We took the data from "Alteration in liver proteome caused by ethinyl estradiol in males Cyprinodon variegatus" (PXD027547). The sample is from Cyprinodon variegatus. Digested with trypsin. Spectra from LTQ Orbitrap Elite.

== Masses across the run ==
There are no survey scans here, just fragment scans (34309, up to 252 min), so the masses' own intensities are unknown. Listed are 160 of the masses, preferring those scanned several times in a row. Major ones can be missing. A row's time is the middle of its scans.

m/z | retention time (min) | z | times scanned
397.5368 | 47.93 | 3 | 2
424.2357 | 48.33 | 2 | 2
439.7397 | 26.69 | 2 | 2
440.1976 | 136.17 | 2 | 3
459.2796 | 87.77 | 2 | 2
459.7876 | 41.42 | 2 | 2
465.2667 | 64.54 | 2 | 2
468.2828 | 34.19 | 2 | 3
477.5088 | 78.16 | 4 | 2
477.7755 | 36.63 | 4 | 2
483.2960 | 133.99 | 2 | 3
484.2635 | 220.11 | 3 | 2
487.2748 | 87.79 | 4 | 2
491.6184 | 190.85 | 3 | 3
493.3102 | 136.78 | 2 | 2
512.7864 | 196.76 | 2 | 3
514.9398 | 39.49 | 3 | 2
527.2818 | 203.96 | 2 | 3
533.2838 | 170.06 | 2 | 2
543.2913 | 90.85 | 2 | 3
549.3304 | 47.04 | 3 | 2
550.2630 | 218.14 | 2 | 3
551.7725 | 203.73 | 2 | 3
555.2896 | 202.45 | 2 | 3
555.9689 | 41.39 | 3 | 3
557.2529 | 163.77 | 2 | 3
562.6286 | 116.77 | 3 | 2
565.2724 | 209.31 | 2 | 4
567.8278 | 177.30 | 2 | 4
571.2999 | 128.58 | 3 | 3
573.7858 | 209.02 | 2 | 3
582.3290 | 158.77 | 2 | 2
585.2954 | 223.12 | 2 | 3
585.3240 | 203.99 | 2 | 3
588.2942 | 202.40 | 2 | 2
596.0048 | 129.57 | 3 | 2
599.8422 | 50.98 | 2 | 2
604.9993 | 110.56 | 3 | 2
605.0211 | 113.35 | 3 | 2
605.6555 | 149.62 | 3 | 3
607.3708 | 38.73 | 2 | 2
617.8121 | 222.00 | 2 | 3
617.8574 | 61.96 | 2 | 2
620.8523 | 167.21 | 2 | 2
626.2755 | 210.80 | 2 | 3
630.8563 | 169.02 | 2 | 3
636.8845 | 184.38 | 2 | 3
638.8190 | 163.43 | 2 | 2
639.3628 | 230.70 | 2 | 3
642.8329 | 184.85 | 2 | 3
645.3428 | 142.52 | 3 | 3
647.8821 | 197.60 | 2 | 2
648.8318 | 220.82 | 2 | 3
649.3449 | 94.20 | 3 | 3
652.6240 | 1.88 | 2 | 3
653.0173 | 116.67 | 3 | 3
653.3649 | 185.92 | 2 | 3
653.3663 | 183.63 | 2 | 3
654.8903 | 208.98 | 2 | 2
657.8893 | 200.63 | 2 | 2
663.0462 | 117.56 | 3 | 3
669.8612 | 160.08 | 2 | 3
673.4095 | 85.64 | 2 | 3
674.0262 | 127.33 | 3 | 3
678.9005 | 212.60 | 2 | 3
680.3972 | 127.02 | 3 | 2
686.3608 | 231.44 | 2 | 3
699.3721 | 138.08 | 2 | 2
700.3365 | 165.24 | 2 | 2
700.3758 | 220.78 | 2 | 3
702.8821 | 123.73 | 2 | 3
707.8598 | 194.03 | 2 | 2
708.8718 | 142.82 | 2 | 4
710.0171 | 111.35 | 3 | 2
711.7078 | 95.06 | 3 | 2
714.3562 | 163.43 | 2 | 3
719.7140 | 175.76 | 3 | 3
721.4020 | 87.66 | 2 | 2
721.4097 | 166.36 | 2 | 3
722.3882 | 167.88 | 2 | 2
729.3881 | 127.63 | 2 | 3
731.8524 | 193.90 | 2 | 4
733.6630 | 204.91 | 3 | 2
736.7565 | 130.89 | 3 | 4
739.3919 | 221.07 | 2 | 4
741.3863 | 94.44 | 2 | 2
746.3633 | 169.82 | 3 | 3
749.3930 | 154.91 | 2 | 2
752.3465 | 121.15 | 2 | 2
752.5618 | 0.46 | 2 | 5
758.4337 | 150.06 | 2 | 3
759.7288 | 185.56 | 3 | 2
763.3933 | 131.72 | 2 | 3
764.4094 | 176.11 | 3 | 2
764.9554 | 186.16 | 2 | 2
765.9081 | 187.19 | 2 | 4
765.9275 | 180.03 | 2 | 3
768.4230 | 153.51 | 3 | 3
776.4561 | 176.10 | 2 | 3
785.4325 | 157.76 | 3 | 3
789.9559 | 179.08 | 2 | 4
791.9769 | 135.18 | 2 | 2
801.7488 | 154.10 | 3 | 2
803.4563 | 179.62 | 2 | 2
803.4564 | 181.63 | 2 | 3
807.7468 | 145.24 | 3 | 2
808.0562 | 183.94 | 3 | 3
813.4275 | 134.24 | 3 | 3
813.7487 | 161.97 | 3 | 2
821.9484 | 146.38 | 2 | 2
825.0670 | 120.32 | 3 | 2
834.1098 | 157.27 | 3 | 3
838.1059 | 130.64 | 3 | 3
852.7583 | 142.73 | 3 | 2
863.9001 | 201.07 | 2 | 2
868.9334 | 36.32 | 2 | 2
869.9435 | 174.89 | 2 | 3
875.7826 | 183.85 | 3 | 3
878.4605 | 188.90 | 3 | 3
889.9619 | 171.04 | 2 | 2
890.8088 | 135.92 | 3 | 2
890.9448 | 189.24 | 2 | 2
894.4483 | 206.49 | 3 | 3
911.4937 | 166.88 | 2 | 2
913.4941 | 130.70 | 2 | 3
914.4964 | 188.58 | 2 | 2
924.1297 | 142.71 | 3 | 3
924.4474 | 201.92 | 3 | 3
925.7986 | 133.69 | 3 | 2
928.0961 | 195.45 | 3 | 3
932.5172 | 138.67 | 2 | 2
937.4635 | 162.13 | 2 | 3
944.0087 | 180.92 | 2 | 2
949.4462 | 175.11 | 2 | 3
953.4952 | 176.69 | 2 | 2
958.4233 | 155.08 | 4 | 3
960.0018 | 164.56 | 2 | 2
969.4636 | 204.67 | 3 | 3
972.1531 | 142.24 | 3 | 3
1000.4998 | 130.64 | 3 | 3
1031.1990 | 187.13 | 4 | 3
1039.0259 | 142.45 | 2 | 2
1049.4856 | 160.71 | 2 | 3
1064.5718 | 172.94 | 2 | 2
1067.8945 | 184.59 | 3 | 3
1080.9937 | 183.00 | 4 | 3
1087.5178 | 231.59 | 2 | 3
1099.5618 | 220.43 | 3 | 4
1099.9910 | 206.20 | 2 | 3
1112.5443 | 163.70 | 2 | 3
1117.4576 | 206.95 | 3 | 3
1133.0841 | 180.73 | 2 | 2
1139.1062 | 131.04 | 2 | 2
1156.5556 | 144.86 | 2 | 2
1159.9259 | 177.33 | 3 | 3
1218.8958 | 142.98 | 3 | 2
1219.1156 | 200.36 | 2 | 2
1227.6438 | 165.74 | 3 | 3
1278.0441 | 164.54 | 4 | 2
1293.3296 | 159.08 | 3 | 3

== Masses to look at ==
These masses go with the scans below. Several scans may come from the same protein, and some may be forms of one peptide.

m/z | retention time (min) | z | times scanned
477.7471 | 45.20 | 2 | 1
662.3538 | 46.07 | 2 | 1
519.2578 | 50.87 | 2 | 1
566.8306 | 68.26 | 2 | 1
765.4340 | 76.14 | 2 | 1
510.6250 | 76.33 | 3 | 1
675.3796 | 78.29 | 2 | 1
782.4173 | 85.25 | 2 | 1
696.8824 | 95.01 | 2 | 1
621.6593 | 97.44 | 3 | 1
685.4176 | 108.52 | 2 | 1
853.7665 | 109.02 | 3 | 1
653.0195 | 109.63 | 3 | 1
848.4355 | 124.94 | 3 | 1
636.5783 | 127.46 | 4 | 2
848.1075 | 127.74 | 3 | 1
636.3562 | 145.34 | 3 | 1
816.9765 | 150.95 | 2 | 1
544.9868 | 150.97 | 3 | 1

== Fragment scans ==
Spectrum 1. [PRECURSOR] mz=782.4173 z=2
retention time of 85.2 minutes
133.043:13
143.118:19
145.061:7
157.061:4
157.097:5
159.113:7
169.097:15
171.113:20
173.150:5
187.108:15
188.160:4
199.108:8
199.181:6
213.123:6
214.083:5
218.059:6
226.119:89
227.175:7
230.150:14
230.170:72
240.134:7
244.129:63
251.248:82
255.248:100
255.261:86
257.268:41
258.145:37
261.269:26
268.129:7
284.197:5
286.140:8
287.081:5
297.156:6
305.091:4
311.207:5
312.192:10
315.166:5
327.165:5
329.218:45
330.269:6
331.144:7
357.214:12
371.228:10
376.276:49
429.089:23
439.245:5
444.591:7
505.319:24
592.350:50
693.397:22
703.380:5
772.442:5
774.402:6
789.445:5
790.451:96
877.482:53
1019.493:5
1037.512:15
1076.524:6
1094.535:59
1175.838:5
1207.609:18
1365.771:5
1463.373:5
Marked peaks: 133.043 -> imm C(cam), 143.118 -> internal GL-CO, 145.061 -> internal SG, 159.113 -> a2, 169.097 -> b2-H2O, 171.113 -> internal GL, 187.108 -> b2, 199.108 -> internal PT, 199.181 -> internal LL-CO, 218.059 -> internal GC(+57.02), 226.119 -> b3-H2O, 227.175 -> internal LL, 230.170 -> tag ion, 240.134 -> internal SGL-H2O, 244.129 -> b3, 258.145 -> internal SGL, 268.129 -> internal SPT-H2O, 284.197 -> internal GLL, 286.140 -> internal SPT, 287.081 -> internal GC(+57.02)S-H2O, 305.091 -> internal GC(+57.02)S, 329.218 -> a4, 331.144 -> internal LGC(+57.02), 357.214 -> b4, 371.228 -> internal SGLL, 376.276 -> y1, 439.245 -> y6++, 505.319 -> y2, 592.350 -> y3, 693.397 -> y4, 772.442 -> y5-H2O, 790.451 -> y5, 877.482 -> y6, 1019.493 -> y7-H2O, 1037.512 -> y7, 1076.524 -> y8-H2O, 1094.535 -> y8, 1207.609 -> y9
Ranked matches:
1. VSGLLGC(+57.02)SPTSEK(+229.16) (confidence 99%)
From: Kynureninase (KYNU, A0A3Q2EKS6)

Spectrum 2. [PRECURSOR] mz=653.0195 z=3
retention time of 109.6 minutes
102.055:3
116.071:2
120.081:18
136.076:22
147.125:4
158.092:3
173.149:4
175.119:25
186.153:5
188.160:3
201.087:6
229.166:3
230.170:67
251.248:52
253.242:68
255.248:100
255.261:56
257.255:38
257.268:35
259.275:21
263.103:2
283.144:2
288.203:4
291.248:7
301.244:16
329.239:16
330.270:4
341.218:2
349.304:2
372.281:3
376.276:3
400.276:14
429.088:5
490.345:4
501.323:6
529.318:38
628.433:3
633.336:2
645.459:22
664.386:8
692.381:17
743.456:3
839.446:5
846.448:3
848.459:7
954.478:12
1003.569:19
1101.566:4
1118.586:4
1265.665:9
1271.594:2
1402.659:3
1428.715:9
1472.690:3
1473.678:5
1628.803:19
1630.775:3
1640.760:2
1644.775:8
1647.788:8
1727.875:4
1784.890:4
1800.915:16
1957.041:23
Marked peaks: 102.055 -> imm E, 120.081 -> imm F, 136.076 -> imm Y, 158.092 -> y1-NH3, 175.119 -> y1, 230.170 -> tag ion, 288.203 -> y2, 301.244 -> a1, 329.239 -> b1, 372.281 -> a2, 400.276 -> b2, 501.323 -> a3, 529.318 -> b3, 628.433 -> y3-NH3, 633.336 -> y8++, 645.459 -> y3, 664.386 -> a4, 692.381 -> b4, 743.456 -> y4-NH3, 839.446 -> b5, 954.478 -> b6, 1003.569 -> y6, 1101.566 -> y7-NH3, 1118.586 -> y7, 1265.665 -> y8, 1428.715 -> y9, 1628.803 -> y11, 1957.041 -> p
Ranked matches:
1. (+229.16)-VAEYFDENDK(+229.16)LR (confidence 99%)
From: Kynureninase (KYNU, A0A3Q2EKS6)

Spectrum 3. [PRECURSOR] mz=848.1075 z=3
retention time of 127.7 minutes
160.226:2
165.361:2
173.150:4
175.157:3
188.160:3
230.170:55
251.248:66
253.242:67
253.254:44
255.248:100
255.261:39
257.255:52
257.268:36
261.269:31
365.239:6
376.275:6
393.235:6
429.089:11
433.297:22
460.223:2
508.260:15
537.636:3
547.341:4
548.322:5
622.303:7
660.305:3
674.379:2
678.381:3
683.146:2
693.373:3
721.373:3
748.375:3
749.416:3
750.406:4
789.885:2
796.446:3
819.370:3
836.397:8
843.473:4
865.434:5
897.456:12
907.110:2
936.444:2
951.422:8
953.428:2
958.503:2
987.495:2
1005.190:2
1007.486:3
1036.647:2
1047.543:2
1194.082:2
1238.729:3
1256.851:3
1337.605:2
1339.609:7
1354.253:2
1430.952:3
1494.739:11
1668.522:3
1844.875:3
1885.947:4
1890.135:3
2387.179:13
Marked peaks: 230.170 -> tag ion, 365.239 -> a1, 376.275 -> y1, 393.235 -> b1, 433.297 -> y2, 508.260 -> b2, 547.341 -> y3, 622.303 -> b3, 678.381 -> y4, 693.373 -> a4, 721.373 -> b4, 749.416 -> y5, 796.446 -> y11++, 819.370 -> b5-NH3, 836.397 -> b5, 897.456 -> b12++, 951.422 -> b6, 1494.739 -> b9
Ranked matches:
1. (+229.16)-YDNVDDAK(+229.16)DALDAMNGK(+229.16) (confidence 99%)
From: Cold inducible RNA binding protein a (A0A3Q2DRW2)

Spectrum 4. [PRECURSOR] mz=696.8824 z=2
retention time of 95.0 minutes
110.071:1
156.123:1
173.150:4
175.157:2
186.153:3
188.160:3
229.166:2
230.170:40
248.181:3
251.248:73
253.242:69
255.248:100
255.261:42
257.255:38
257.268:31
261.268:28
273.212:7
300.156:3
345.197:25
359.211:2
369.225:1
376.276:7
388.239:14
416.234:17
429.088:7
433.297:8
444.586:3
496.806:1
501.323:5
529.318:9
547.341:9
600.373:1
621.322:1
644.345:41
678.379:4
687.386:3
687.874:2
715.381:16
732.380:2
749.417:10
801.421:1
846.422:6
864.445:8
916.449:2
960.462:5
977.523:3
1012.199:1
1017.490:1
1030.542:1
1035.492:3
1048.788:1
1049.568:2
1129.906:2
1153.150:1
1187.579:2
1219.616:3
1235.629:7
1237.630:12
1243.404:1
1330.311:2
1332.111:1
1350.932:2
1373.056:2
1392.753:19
Compared with scan 3, this peptide measures about 1149.55 Da lighter. The peaks in common include scan 3's y1, y2, y3, y4 and y5. Moved by the same mass: scan 3's b9 to 345.197 (b1 here).
Marked peaks: 230.170 -> tag ion, 300.156 -> internal ALD, 345.197 -> b1, 376.276 -> y1, 388.239 -> a2, 416.234 -> b2, 433.297 -> y2, 501.323 -> a3, 529.318 -> b3, 547.341 -> y3, 644.345 -> b4, 678.379 -> y4, 687.386 -> a5, 687.874 -> p-H2O++, 715.381 -> b5, 749.417 -> y5, 846.422 -> b6, 864.445 -> y6, 960.462 -> b7, 977.523 -> y7, 1017.490 -> b8, 1392.753 -> p
Ranked matches:
1. (+229.16)-DALDAMNGK(+229.16) (confidence 99%)
From: Cold inducible RNA binding protein a (A0A3Q2DRW2)

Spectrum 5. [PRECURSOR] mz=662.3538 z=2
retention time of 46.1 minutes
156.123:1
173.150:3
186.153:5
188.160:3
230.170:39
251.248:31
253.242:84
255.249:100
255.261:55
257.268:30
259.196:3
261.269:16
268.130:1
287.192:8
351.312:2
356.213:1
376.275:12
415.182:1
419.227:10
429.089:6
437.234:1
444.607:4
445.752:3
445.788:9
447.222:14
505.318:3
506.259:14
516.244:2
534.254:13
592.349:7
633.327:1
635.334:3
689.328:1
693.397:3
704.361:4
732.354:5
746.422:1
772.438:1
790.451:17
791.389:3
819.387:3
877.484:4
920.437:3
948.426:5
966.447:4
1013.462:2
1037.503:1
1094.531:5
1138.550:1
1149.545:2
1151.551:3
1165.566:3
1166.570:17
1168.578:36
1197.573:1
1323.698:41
Against scan 1, this peptide measures about 240.13 Da lighter. The peaks in common include scan 1's y1, y2, y3, y4, y5, y6 and y7.
Marked peaks: 230.170 -> tag ion, 259.196 -> a1, 287.192 -> b1, 376.275 -> y1, 419.227 -> a2, 447.222 -> b2, 505.318 -> y2, 506.259 -> a3, 516.244 -> b3-H2O, 534.254 -> b3, 592.349 -> y3, 693.397 -> y4, 704.361 -> a5, 732.354 -> b5, 772.438 -> y5-H2O, 790.451 -> y5, 791.389 -> a6, 819.387 -> b6, 877.484 -> y6, 920.437 -> a7, 948.426 -> b7, 1037.503 -> y7, 1323.698 -> p
Ranked matches:
1. (+229.16)-GC(+57.02)SPTSEK(+229.16) (confidence 99%)
From: Kynureninase (KYNU, A0A3Q2EKS6)

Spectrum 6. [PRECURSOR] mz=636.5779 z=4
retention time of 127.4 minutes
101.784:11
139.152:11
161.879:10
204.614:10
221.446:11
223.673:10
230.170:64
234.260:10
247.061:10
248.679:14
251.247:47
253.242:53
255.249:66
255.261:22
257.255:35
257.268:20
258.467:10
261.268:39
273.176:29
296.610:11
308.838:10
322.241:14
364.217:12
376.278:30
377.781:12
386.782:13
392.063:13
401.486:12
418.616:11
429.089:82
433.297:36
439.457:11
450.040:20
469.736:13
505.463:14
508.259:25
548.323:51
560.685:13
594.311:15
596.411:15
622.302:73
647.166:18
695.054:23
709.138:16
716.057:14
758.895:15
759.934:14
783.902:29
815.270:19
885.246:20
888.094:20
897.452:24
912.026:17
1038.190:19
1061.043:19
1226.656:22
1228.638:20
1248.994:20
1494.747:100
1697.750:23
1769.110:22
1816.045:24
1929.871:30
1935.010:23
Marked peaks: 230.170 -> tag ion, 376.278 -> y1, 433.297 -> y2, 508.259 -> b2, 548.323 -> y3, 594.311 -> a3, 622.302 -> b3, 897.452 -> b12++, 1494.747 -> b9
Ranked matches:
1. (+229.16)-YDNVDDAK(+229.16)DALDAMN(+0.98)GK(+229.16) (confidence 40%)
2. something else (confidence 60%)
From: Cold inducible RNA binding protein a (A0A3Q2DRW2), if the peptide is right

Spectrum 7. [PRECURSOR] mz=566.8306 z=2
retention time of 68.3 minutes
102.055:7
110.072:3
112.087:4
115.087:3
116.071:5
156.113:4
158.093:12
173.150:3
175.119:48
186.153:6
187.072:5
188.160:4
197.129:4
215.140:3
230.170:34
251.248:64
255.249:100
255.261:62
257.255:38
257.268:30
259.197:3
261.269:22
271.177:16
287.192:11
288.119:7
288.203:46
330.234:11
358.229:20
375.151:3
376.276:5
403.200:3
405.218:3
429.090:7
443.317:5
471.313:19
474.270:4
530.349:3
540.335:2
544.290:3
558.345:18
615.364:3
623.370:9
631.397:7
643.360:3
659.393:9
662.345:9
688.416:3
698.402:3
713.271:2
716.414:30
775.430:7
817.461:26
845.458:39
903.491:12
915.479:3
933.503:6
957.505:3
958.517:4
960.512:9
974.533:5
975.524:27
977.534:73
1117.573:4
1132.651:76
Marked peaks: 102.055 -> imm E, 112.087 -> imm R-NH3, 158.093 -> y1-NH3, 175.119 -> y1, 230.170 -> tag ion, 259.197 -> a1, 271.177 -> y2-NH3, 287.192 -> b1, 288.119 -> internal TGE, 288.203 -> y2, 330.234 -> a2, 358.229 -> b2, 375.151 -> internal STGE, 443.317 -> a3, 471.313 -> b3, 474.270 -> y4, 530.349 -> a4, 540.335 -> b4-H2O, 558.345 -> b4, 631.397 -> a5, 659.393 -> b5, 662.345 -> y6, 688.416 -> a6, 698.402 -> b6-H2O, 716.414 -> b6, 775.430 -> y7, 817.461 -> a7, 845.458 -> b7, 1132.651 -> p
Ranked matches:
1. (+229.16)-GALSTGEIR (confidence 99%)
From: Alanine--tRNA ligase (AARS, A0A3Q2FR60)

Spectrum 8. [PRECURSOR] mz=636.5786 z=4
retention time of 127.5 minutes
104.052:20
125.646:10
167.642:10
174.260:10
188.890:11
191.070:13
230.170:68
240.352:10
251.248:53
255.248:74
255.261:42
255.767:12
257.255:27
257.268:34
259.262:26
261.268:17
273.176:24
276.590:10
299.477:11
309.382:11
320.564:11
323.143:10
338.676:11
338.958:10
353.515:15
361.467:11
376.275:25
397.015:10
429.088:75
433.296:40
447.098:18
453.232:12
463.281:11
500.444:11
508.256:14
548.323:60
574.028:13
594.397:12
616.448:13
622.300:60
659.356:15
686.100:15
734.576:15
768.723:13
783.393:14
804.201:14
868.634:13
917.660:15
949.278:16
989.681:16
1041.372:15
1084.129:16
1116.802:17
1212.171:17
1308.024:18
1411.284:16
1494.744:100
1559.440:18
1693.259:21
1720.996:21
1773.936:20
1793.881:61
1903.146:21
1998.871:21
Compared with scan 3, the neutral mass is about 0.98 Da heavier. The peaks in common include that scan's b2, b3, b9, y1 and y2. Moved by the same mass: that scan's y3 to 548.323.
Marked peaks: 104.052 -> imm M, 230.170 -> tag ion, 376.275 -> y1, 433.296 -> y2, 508.256 -> b2, 548.323 -> y3, 622.300 -> b3, 659.356 -> internal DDAK(+229.16), 783.393 -> b10++, 1494.744 -> b9, 1793.881 -> b12
Ranked matches:
1. (+229.16)-YDNVDDAK(+229.16)DALDAMN(+0.98)GK(+229.16) (confidence 50%)
2. something else (confidence 50%)
From: Cold inducible RNA binding protein a (A0A3Q2DRW2), if the peptide is right

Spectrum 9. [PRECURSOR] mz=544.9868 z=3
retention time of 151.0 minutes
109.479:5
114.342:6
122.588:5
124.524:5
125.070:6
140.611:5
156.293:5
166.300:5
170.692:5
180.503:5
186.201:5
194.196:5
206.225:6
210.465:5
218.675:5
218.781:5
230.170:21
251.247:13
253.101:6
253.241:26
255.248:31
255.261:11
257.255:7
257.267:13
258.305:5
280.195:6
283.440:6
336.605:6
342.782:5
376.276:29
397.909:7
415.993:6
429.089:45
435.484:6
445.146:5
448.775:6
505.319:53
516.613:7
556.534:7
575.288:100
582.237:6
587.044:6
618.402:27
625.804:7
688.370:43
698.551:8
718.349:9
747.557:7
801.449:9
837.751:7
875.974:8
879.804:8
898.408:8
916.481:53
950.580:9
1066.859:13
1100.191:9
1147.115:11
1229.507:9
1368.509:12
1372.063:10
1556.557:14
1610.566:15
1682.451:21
Marked peaks: 230.170 -> tag ion, 376.276 -> y1, 505.319 -> y2, 575.288 -> b3, 618.402 -> y3, 688.370 -> b4, 801.449 -> b5, 916.481 -> b6
Ranked matches:
1. (+229.16)-TEDILDVIEK(+229.16) (confidence 99%)
From: Kynureninase (KYNU, A0A3Q2EKS6)

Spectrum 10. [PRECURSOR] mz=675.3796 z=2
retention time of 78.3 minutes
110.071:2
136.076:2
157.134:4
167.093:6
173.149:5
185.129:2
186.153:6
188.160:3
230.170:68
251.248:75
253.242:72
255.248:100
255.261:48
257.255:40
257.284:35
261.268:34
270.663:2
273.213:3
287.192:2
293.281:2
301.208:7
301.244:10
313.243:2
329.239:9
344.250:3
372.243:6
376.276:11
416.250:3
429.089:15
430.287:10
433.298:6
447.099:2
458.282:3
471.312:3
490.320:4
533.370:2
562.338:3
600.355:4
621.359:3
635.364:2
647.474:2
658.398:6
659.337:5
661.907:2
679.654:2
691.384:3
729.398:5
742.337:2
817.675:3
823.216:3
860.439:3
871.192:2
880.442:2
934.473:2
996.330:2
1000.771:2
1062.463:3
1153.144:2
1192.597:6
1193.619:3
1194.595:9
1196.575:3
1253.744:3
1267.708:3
Marked peaks: 230.170 -> tag ion, 273.213 -> a1, 301.208 -> b1, 344.250 -> a2, 372.243 -> b2, 376.276 -> y1, 433.298 -> y2, 471.312 -> b3, 490.320 -> y3, 600.355 -> b4, 621.359 -> y4, 729.398 -> b5, 860.439 -> b6
Ranked matches:
1. (+229.16)-AAVEEMGGK(+229.16) (confidence 90%)
From: Poly [ADP-ribose] polymerase (A0A3Q2EGX7)
Probable second peptide in the scan: (+229.16)-WQDEEGK(+229.16) [z=2] - 562.338 -> y3, 659.337 -> b3, 691.384 -> y4, 934.473 -> y6

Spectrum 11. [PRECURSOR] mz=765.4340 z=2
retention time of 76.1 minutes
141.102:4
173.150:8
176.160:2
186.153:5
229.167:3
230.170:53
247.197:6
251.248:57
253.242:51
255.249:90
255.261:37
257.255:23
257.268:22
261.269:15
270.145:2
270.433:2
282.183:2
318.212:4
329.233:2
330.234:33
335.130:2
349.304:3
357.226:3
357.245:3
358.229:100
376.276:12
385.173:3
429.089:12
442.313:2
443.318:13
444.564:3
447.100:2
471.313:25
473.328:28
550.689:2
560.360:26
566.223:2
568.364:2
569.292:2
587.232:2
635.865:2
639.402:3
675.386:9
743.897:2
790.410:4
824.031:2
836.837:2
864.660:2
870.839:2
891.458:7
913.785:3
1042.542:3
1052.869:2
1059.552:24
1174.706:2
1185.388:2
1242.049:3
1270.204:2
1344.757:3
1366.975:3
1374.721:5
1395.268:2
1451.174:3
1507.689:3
Marked peaks: 230.170 -> tag ion, 270.145 -> internal PAT, 282.183 -> internal IPA, 330.234 -> a1, 358.229 -> b1, 376.276 -> y1, 385.173 -> internal PATD, 443.318 -> a2, 471.313 -> b2, 473.328 -> y2, 560.360 -> y3, 568.364 -> b3, 587.232 -> internal PATDDS, 639.402 -> b4, 675.386 -> y4, 790.410 -> y5, 891.458 -> y6, 1059.552 -> y8
Ranked matches:
1. (+229.16)-QIPATDDSPK(+229.16) (confidence 99%)
From: Alanine--tRNA ligase (AARS, A0A3Q2FR60)

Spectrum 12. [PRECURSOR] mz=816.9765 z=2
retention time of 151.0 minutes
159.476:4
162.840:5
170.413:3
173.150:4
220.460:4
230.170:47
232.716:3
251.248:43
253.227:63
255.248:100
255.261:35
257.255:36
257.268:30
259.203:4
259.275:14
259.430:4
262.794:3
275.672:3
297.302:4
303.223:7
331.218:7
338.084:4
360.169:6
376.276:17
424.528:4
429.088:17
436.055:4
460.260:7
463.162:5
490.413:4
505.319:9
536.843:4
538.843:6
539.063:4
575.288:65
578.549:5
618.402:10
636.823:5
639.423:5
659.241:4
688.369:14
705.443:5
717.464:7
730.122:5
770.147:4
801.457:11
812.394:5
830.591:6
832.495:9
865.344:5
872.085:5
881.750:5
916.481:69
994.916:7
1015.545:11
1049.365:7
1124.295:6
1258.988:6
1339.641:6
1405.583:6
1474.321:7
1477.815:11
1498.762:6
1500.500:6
Same neutral mass as scan 9, at another charge and at about the same time. The peaks in common include that scan's b3, b4, b5, b6, y1, y2 and y3.
Marked peaks: 230.170 -> tag ion, 303.223 -> a1, 331.218 -> b1, 376.276 -> y1, 460.260 -> b2, 505.319 -> y2, 575.288 -> b3, 618.402 -> y3, 688.369 -> b4, 717.464 -> y4, 801.457 -> b5, 832.495 -> y5, 916.481 -> b6, 1015.545 -> b7
Ranked matches:
1. (+229.16)-TEDILDVIEK(+229.16) (confidence 99%)
From: Kynureninase (KYNU, A0A3Q2EKS6)

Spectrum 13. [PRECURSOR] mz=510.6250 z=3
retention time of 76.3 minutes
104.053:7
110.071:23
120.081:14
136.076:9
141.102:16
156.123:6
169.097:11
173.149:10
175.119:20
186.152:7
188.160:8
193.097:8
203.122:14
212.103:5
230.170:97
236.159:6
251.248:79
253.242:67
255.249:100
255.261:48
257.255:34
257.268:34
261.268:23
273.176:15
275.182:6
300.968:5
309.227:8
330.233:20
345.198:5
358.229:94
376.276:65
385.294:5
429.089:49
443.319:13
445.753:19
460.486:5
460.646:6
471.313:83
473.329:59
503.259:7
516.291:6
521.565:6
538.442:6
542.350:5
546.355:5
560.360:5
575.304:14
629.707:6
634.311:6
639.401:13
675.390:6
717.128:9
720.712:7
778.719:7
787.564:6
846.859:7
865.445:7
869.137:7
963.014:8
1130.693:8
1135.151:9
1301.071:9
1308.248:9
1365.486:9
Same neutral mass as scan 11, in a different charge state and at about the same time. Recurring here: scan 11's b1, b2, b4, y1, y2, y3 and y4.
Marked peaks: 230.170 -> tag ion, 330.233 -> a1, 358.229 -> b1, 376.276 -> y1, 443.319 -> a2, 471.313 -> b2, 473.329 -> y2, 542.350 -> y3-H2O, 560.360 -> y3, 639.401 -> b4, 675.390 -> y4
Ranked matches:
1. (+229.16)-QIPATDDSPK(+229.16) (confidence 99%)
From: Alanine--tRNA ligase (AARS, A0A3Q2FR60)

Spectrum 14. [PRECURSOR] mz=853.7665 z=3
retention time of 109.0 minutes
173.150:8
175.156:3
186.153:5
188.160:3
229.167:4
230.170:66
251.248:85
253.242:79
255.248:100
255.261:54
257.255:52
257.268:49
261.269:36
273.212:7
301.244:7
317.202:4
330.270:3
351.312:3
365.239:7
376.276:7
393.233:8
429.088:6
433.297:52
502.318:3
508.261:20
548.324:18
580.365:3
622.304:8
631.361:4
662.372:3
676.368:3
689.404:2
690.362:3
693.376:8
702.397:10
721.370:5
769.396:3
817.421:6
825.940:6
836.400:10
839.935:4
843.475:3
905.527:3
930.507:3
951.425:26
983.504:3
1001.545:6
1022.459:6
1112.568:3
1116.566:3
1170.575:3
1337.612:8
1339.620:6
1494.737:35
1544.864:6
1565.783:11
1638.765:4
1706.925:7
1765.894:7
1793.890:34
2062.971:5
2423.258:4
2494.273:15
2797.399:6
Relative to scan 3, this peptide measures about 16.98 Da heavier. The peaks in common include that scan's b2, b3, b4, b5, b6, b9, y1 and y2.
Marked peaks: 230.170 -> tag ion, 365.239 -> a1, 376.276 -> y1, 393.233 -> b1, 433.297 -> y2, 508.261 -> b2, 548.324 -> y3, 622.304 -> b3, 631.361 -> y4-CH4SO, 690.362 -> b8++, 693.376 -> a4, 702.397 -> y5-CH4SO, 721.370 -> b4, 817.421 -> y6-CH4SO, 836.400 -> b5, 839.935 -> b11++, 930.507 -> y7-CH4SO, 951.425 -> b6, 1001.545 -> y8-CH4SO, 1022.459 -> b7, 1116.566 -> y9-CH4SO, 1494.737 -> b9, 1544.864 -> y11-CH4SO, 1565.783 -> b10, 1765.894 -> a12, 1793.890 -> b12
Ranked matches:
1. (+229.16)-YDNVDDAK(+229.16)DALDAM(+15.99)N(+0.98)GK(+229.16) (confidence 90%)
From: Cold inducible RNA binding protein a (A0A3Q2DRW2)

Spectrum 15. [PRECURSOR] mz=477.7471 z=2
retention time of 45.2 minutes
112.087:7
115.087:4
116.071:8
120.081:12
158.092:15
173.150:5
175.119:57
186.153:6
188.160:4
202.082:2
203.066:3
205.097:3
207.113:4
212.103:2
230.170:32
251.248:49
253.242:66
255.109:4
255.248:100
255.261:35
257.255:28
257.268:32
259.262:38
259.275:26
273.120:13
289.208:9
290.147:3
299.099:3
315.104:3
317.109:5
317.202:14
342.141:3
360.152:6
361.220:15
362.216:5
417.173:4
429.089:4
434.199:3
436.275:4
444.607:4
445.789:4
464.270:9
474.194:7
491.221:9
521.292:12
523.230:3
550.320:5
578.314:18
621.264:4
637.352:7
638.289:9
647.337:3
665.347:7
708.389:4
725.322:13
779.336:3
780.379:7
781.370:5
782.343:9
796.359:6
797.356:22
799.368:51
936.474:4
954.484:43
Marked peaks: 112.087 -> imm R-NH3, 120.081 -> imm F, 158.092 -> y1-NH3, 175.119 -> y1, 202.082 -> internal GGS, 230.170 -> tag ion, 273.120 -> y2-NH3, 289.208 -> a1, 290.147 -> y2, 317.109 -> internal GGSD, 317.202 -> b1, 360.152 -> y3-NH3, 417.173 -> y4-NH3, 434.199 -> y4, 436.275 -> a2, 464.270 -> b2, 474.194 -> y5-NH3, 491.221 -> y5, 521.292 -> b3, 550.320 -> a4, 578.314 -> b4, 621.264 -> y6-NH3, 637.352 -> a5, 638.289 -> y6, 647.337 -> b5-H2O, 665.347 -> b5, 780.379 -> b6, 954.484 -> p
Ranked matches:
1. (+229.16)-SFGGSDR (confidence 99%)
From: Cold inducible RNA binding protein a (A0A3Q2DRW2)

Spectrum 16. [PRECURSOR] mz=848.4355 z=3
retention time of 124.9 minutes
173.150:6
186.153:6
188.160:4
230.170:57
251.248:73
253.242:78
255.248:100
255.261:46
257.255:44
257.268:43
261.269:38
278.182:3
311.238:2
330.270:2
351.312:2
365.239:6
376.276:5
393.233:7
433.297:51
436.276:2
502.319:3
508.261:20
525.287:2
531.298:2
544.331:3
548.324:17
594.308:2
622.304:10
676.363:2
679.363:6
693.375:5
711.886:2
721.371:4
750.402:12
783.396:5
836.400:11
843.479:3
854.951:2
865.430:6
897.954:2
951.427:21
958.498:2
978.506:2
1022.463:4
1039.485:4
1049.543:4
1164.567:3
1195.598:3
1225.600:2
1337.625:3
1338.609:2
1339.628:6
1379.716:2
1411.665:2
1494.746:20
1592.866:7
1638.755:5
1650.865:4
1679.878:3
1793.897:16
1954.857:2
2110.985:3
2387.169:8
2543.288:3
Against scan 3, this peptide measures about 0.98 Da heavier. Recurring here: that scan's b2, b3, b4, b5, b6, b9, y1 and y2. Moved by the same mass: that scan's y3 to 548.324, y4 to 679.363, y5 to 750.402.
Marked peaks: 230.170 -> tag ion, 365.239 -> a1, 376.276 -> y1, 393.233 -> b1, 433.297 -> y2, 508.261 -> b2, 531.298 -> y3-NH3, 544.331 -> internal DAK(+229.16), 548.324 -> y3, 594.308 -> a3, 622.304 -> b3, 679.363 -> y4, 693.375 -> a4, 721.371 -> b4, 750.402 -> y5, 783.396 -> b10++, 836.400 -> b5, 865.430 -> y6, 951.427 -> b6, 978.506 -> y7, 1022.463 -> b7, 1049.543 -> y8, 1164.567 -> y9, 1379.716 -> b8, 1494.746 -> b9, 1592.866 -> y11, 1793.897 -> b12, 2110.985 -> b15, 2543.288 -> p
Ranked matches:
1. (+229.16)-YDNVDDAK(+229.16)DALDAMN(+0.98)GK(+229.16) (confidence 99%)
From: Cold inducible RNA binding protein a (A0A3Q2DRW2)

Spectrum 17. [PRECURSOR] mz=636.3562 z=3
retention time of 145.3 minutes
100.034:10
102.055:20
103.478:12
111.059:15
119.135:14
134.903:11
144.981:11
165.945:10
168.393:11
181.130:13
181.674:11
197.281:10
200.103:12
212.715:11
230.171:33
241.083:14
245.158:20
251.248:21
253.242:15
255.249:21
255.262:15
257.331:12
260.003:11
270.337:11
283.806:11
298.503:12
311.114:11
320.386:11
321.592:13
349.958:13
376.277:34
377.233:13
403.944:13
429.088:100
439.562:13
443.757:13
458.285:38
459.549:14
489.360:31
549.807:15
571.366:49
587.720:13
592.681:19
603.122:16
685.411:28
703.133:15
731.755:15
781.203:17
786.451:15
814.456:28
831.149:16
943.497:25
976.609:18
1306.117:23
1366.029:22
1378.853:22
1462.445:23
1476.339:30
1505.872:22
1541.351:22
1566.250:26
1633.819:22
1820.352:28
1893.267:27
Marked peaks: 102.055 -> imm E, 230.171 -> tag ion, 376.277 -> y1, 458.285 -> b2, 489.360 -> y2, 571.366 -> b3, 685.411 -> b4, 814.456 -> b5, 943.497 -> b6
Ranked matches:
1. (+229.16)-DIINEEEAQFLK(+229.16) (confidence 99%)
From: Alanine--tRNA ligase (AARS, A0A3Q2FR60)

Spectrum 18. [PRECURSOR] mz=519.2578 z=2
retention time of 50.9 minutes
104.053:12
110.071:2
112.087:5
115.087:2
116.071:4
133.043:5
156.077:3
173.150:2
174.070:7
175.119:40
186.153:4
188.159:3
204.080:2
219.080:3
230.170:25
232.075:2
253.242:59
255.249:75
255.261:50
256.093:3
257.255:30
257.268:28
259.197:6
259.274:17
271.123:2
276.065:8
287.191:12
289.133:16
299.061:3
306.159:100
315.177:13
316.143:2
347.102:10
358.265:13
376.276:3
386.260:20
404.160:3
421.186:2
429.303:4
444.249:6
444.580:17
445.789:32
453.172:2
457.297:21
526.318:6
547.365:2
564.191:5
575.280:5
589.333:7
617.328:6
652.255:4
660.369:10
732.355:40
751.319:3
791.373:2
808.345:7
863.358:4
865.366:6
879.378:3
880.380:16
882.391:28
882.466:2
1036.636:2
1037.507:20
Marked peaks: 104.053 -> imm M, 112.087 -> imm R-NH3, 133.043 -> imm C(cam), 175.119 -> y1, 230.170 -> tag ion, 259.197 -> a1, 287.191 -> b1, 289.133 -> y2-NH3, 306.159 -> y2, 347.102 -> internal AC(+57.02)D, 358.265 -> a2, 386.260 -> b2, 404.160 -> y3-NH3, 421.186 -> y3, 429.303 -> a3, 457.297 -> b3, 564.191 -> y4-NH3, 589.333 -> a4, 617.328 -> b4, 652.255 -> y5, 732.355 -> b5, 751.319 -> y6, 1037.507 -> p
Ranked matches:
1. (+229.16)-GVAC(+57.02)DMR (confidence 99%)
From: Kynureninase (KYNU, A0A3Q2EKS6)

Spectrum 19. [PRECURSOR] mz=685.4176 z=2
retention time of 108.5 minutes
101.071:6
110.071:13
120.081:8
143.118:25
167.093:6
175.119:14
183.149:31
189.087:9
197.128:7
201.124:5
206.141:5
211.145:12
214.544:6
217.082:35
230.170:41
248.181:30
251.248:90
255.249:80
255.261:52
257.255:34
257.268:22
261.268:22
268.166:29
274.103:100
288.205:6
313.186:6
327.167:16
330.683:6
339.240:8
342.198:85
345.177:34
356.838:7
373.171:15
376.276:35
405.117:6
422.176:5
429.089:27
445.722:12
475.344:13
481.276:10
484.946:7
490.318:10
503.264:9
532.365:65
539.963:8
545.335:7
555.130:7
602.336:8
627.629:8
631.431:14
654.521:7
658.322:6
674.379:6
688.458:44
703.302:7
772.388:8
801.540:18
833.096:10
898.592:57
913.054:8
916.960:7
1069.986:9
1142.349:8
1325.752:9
Marked peaks: 189.087 -> a2, 217.082 -> b2, 230.170 -> tag ion, 268.166 -> internal PLG, 274.103 -> b3, 313.186 -> internal GVGV, 345.177 -> a4, 373.171 -> b4, 376.276 -> y1, 475.344 -> y2, 532.365 -> y3, 631.431 -> y4, 688.458 -> y5, 801.540 -> y6, 898.592 -> y7
Ranked matches:
1. TDGVVPLGVGVK(+229.16) (confidence 99%)
From: Collagen type VI alpha 3 chain (A0A3Q2GEP3)

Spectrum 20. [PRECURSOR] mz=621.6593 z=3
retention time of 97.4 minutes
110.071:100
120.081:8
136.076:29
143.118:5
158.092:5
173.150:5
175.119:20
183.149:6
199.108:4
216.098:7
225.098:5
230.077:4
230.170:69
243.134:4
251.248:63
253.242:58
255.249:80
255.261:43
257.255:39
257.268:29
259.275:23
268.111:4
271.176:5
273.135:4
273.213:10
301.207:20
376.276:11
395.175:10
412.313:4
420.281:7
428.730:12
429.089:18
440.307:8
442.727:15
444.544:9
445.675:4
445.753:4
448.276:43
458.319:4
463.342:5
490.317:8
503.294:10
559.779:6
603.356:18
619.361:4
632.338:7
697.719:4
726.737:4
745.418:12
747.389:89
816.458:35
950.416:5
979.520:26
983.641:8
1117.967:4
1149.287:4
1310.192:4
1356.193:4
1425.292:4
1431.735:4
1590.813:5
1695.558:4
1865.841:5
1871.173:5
Marked peaks: 110.071 -> imm H, 120.081 -> imm F, 136.076 -> imm Y, 158.092 -> y1-NH3, 175.119 -> y1, 216.098 -> internal SQ, 230.170 -> tag ion, 243.134 -> internal IE, 271.176 -> y2-NH3, 273.213 -> a1, 301.207 -> b1, 420.281 -> a2, 442.727 -> b6++, 448.276 -> b2, 503.294 -> y4, 559.779 -> b8++, 632.338 -> y5, 745.418 -> y6, 747.389 -> b5, 816.458 -> y7, 979.520 -> y8
Ranked matches:
1. (+229.16)-AFPSDHYAIESQIR (confidence 99%)
From: Kynureninase (KYNU, A0A3Q2EKS6)

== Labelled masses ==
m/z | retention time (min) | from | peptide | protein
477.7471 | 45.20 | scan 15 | (+229.16)-SFGGSDR | Cold inducible RNA binding protein a (A0A3Q2DRW2)
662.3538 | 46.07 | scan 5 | (+229.16)-GC(+57.02)SPTSEK(+229.16) | KYNU
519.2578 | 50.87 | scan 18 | (+229.16)-GVAC(+57.02)DMR | KYNU
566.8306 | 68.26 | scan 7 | (+229.16)-GALSTGEIR | AARS
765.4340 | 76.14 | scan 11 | (+229.16)-QIPATDDSPK(+229.16) | AARS
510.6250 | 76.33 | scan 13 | (+229.16)-QIPATDDSPK(+229.16) | AARS
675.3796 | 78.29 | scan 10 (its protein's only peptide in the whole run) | (+229.16)-AAVEEMGGK(+229.16) | Poly [ADP-ribose] polymerase (A0A3Q2EGX7) (rests on one peptide)
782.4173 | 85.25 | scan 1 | VSGLLGC(+57.02)SPTSEK(+229.16) | KYNU
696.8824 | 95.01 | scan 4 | (+229.16)-DALDAMNGK(+229.16) | Cold inducible RNA binding protein a (A0A3Q2DRW2)
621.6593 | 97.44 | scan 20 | (+229.16)-AFPSDHYAIESQIR | KYNU
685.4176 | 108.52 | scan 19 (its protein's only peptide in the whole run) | TDGVVPLGVGVK(+229.16) | Collagen type VI alpha 3 chain (A0A3Q2GEP3) (rests on one peptide)
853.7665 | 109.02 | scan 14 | (+229.16)-YDNVDDAK(+229.16)DALDAM(+15.99)N(+0.98)GK(+229.16) | Cold inducible RNA binding protein a (A0A3Q2DRW2)
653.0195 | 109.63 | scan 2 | (+229.16)-VAEYFDENDK(+229.16)LR | KYNU
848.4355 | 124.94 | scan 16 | (+229.16)-YDNVDDAK(+229.16)DALDAMN(+0.98)GK(+229.16) | Cold inducible RNA binding protein a (A0A3Q2DRW2)
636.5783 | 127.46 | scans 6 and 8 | (+229.16)-YDNVDDAK(+229.16)DALDAMN(+0.98)GK(+229.16) (uncertain) | Cold inducible RNA binding protein a (A0A3Q2DRW2), if the peptide is right
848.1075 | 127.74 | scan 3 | (+229.16)-YDNVDDAK(+229.16)DALDAMNGK(+229.16) | Cold inducible RNA binding protein a (A0A3Q2DRW2)
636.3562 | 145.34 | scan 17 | (+229.16)-DIINEEEAQFLK(+229.16) | AARS
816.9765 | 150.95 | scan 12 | (+229.16)-TEDILDVIEK(+229.16) | KYNU
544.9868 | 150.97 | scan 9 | (+229.16)-TEDILDVIEK(+229.16) | KYNU

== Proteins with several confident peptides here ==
- Scans 1, 2, 5, 9, 12, 18 and 20: 6 peptides of Kynureninase (KYNU, A0A3Q2EKS6). These scans cover residues 16-40, 164-177, 201-210 and 422-428 of its 463 residues.
- Scans 3, 4, 14, 15 and 16: 3 peptides of Cold inducible RNA binding protein a (A0A3Q2DRW2). These scans cover residues 53-69 and 132-138 of its 185 residues. Scans 6 and 8 may belong here too.
- Scans 7, 11, 13 and 17: 3 peptides of Alanine--tRNA ligase (AARS, A0A3Q2FR60). These scans cover residues 222-233, 326-335 and 491-499 of its 815 residues.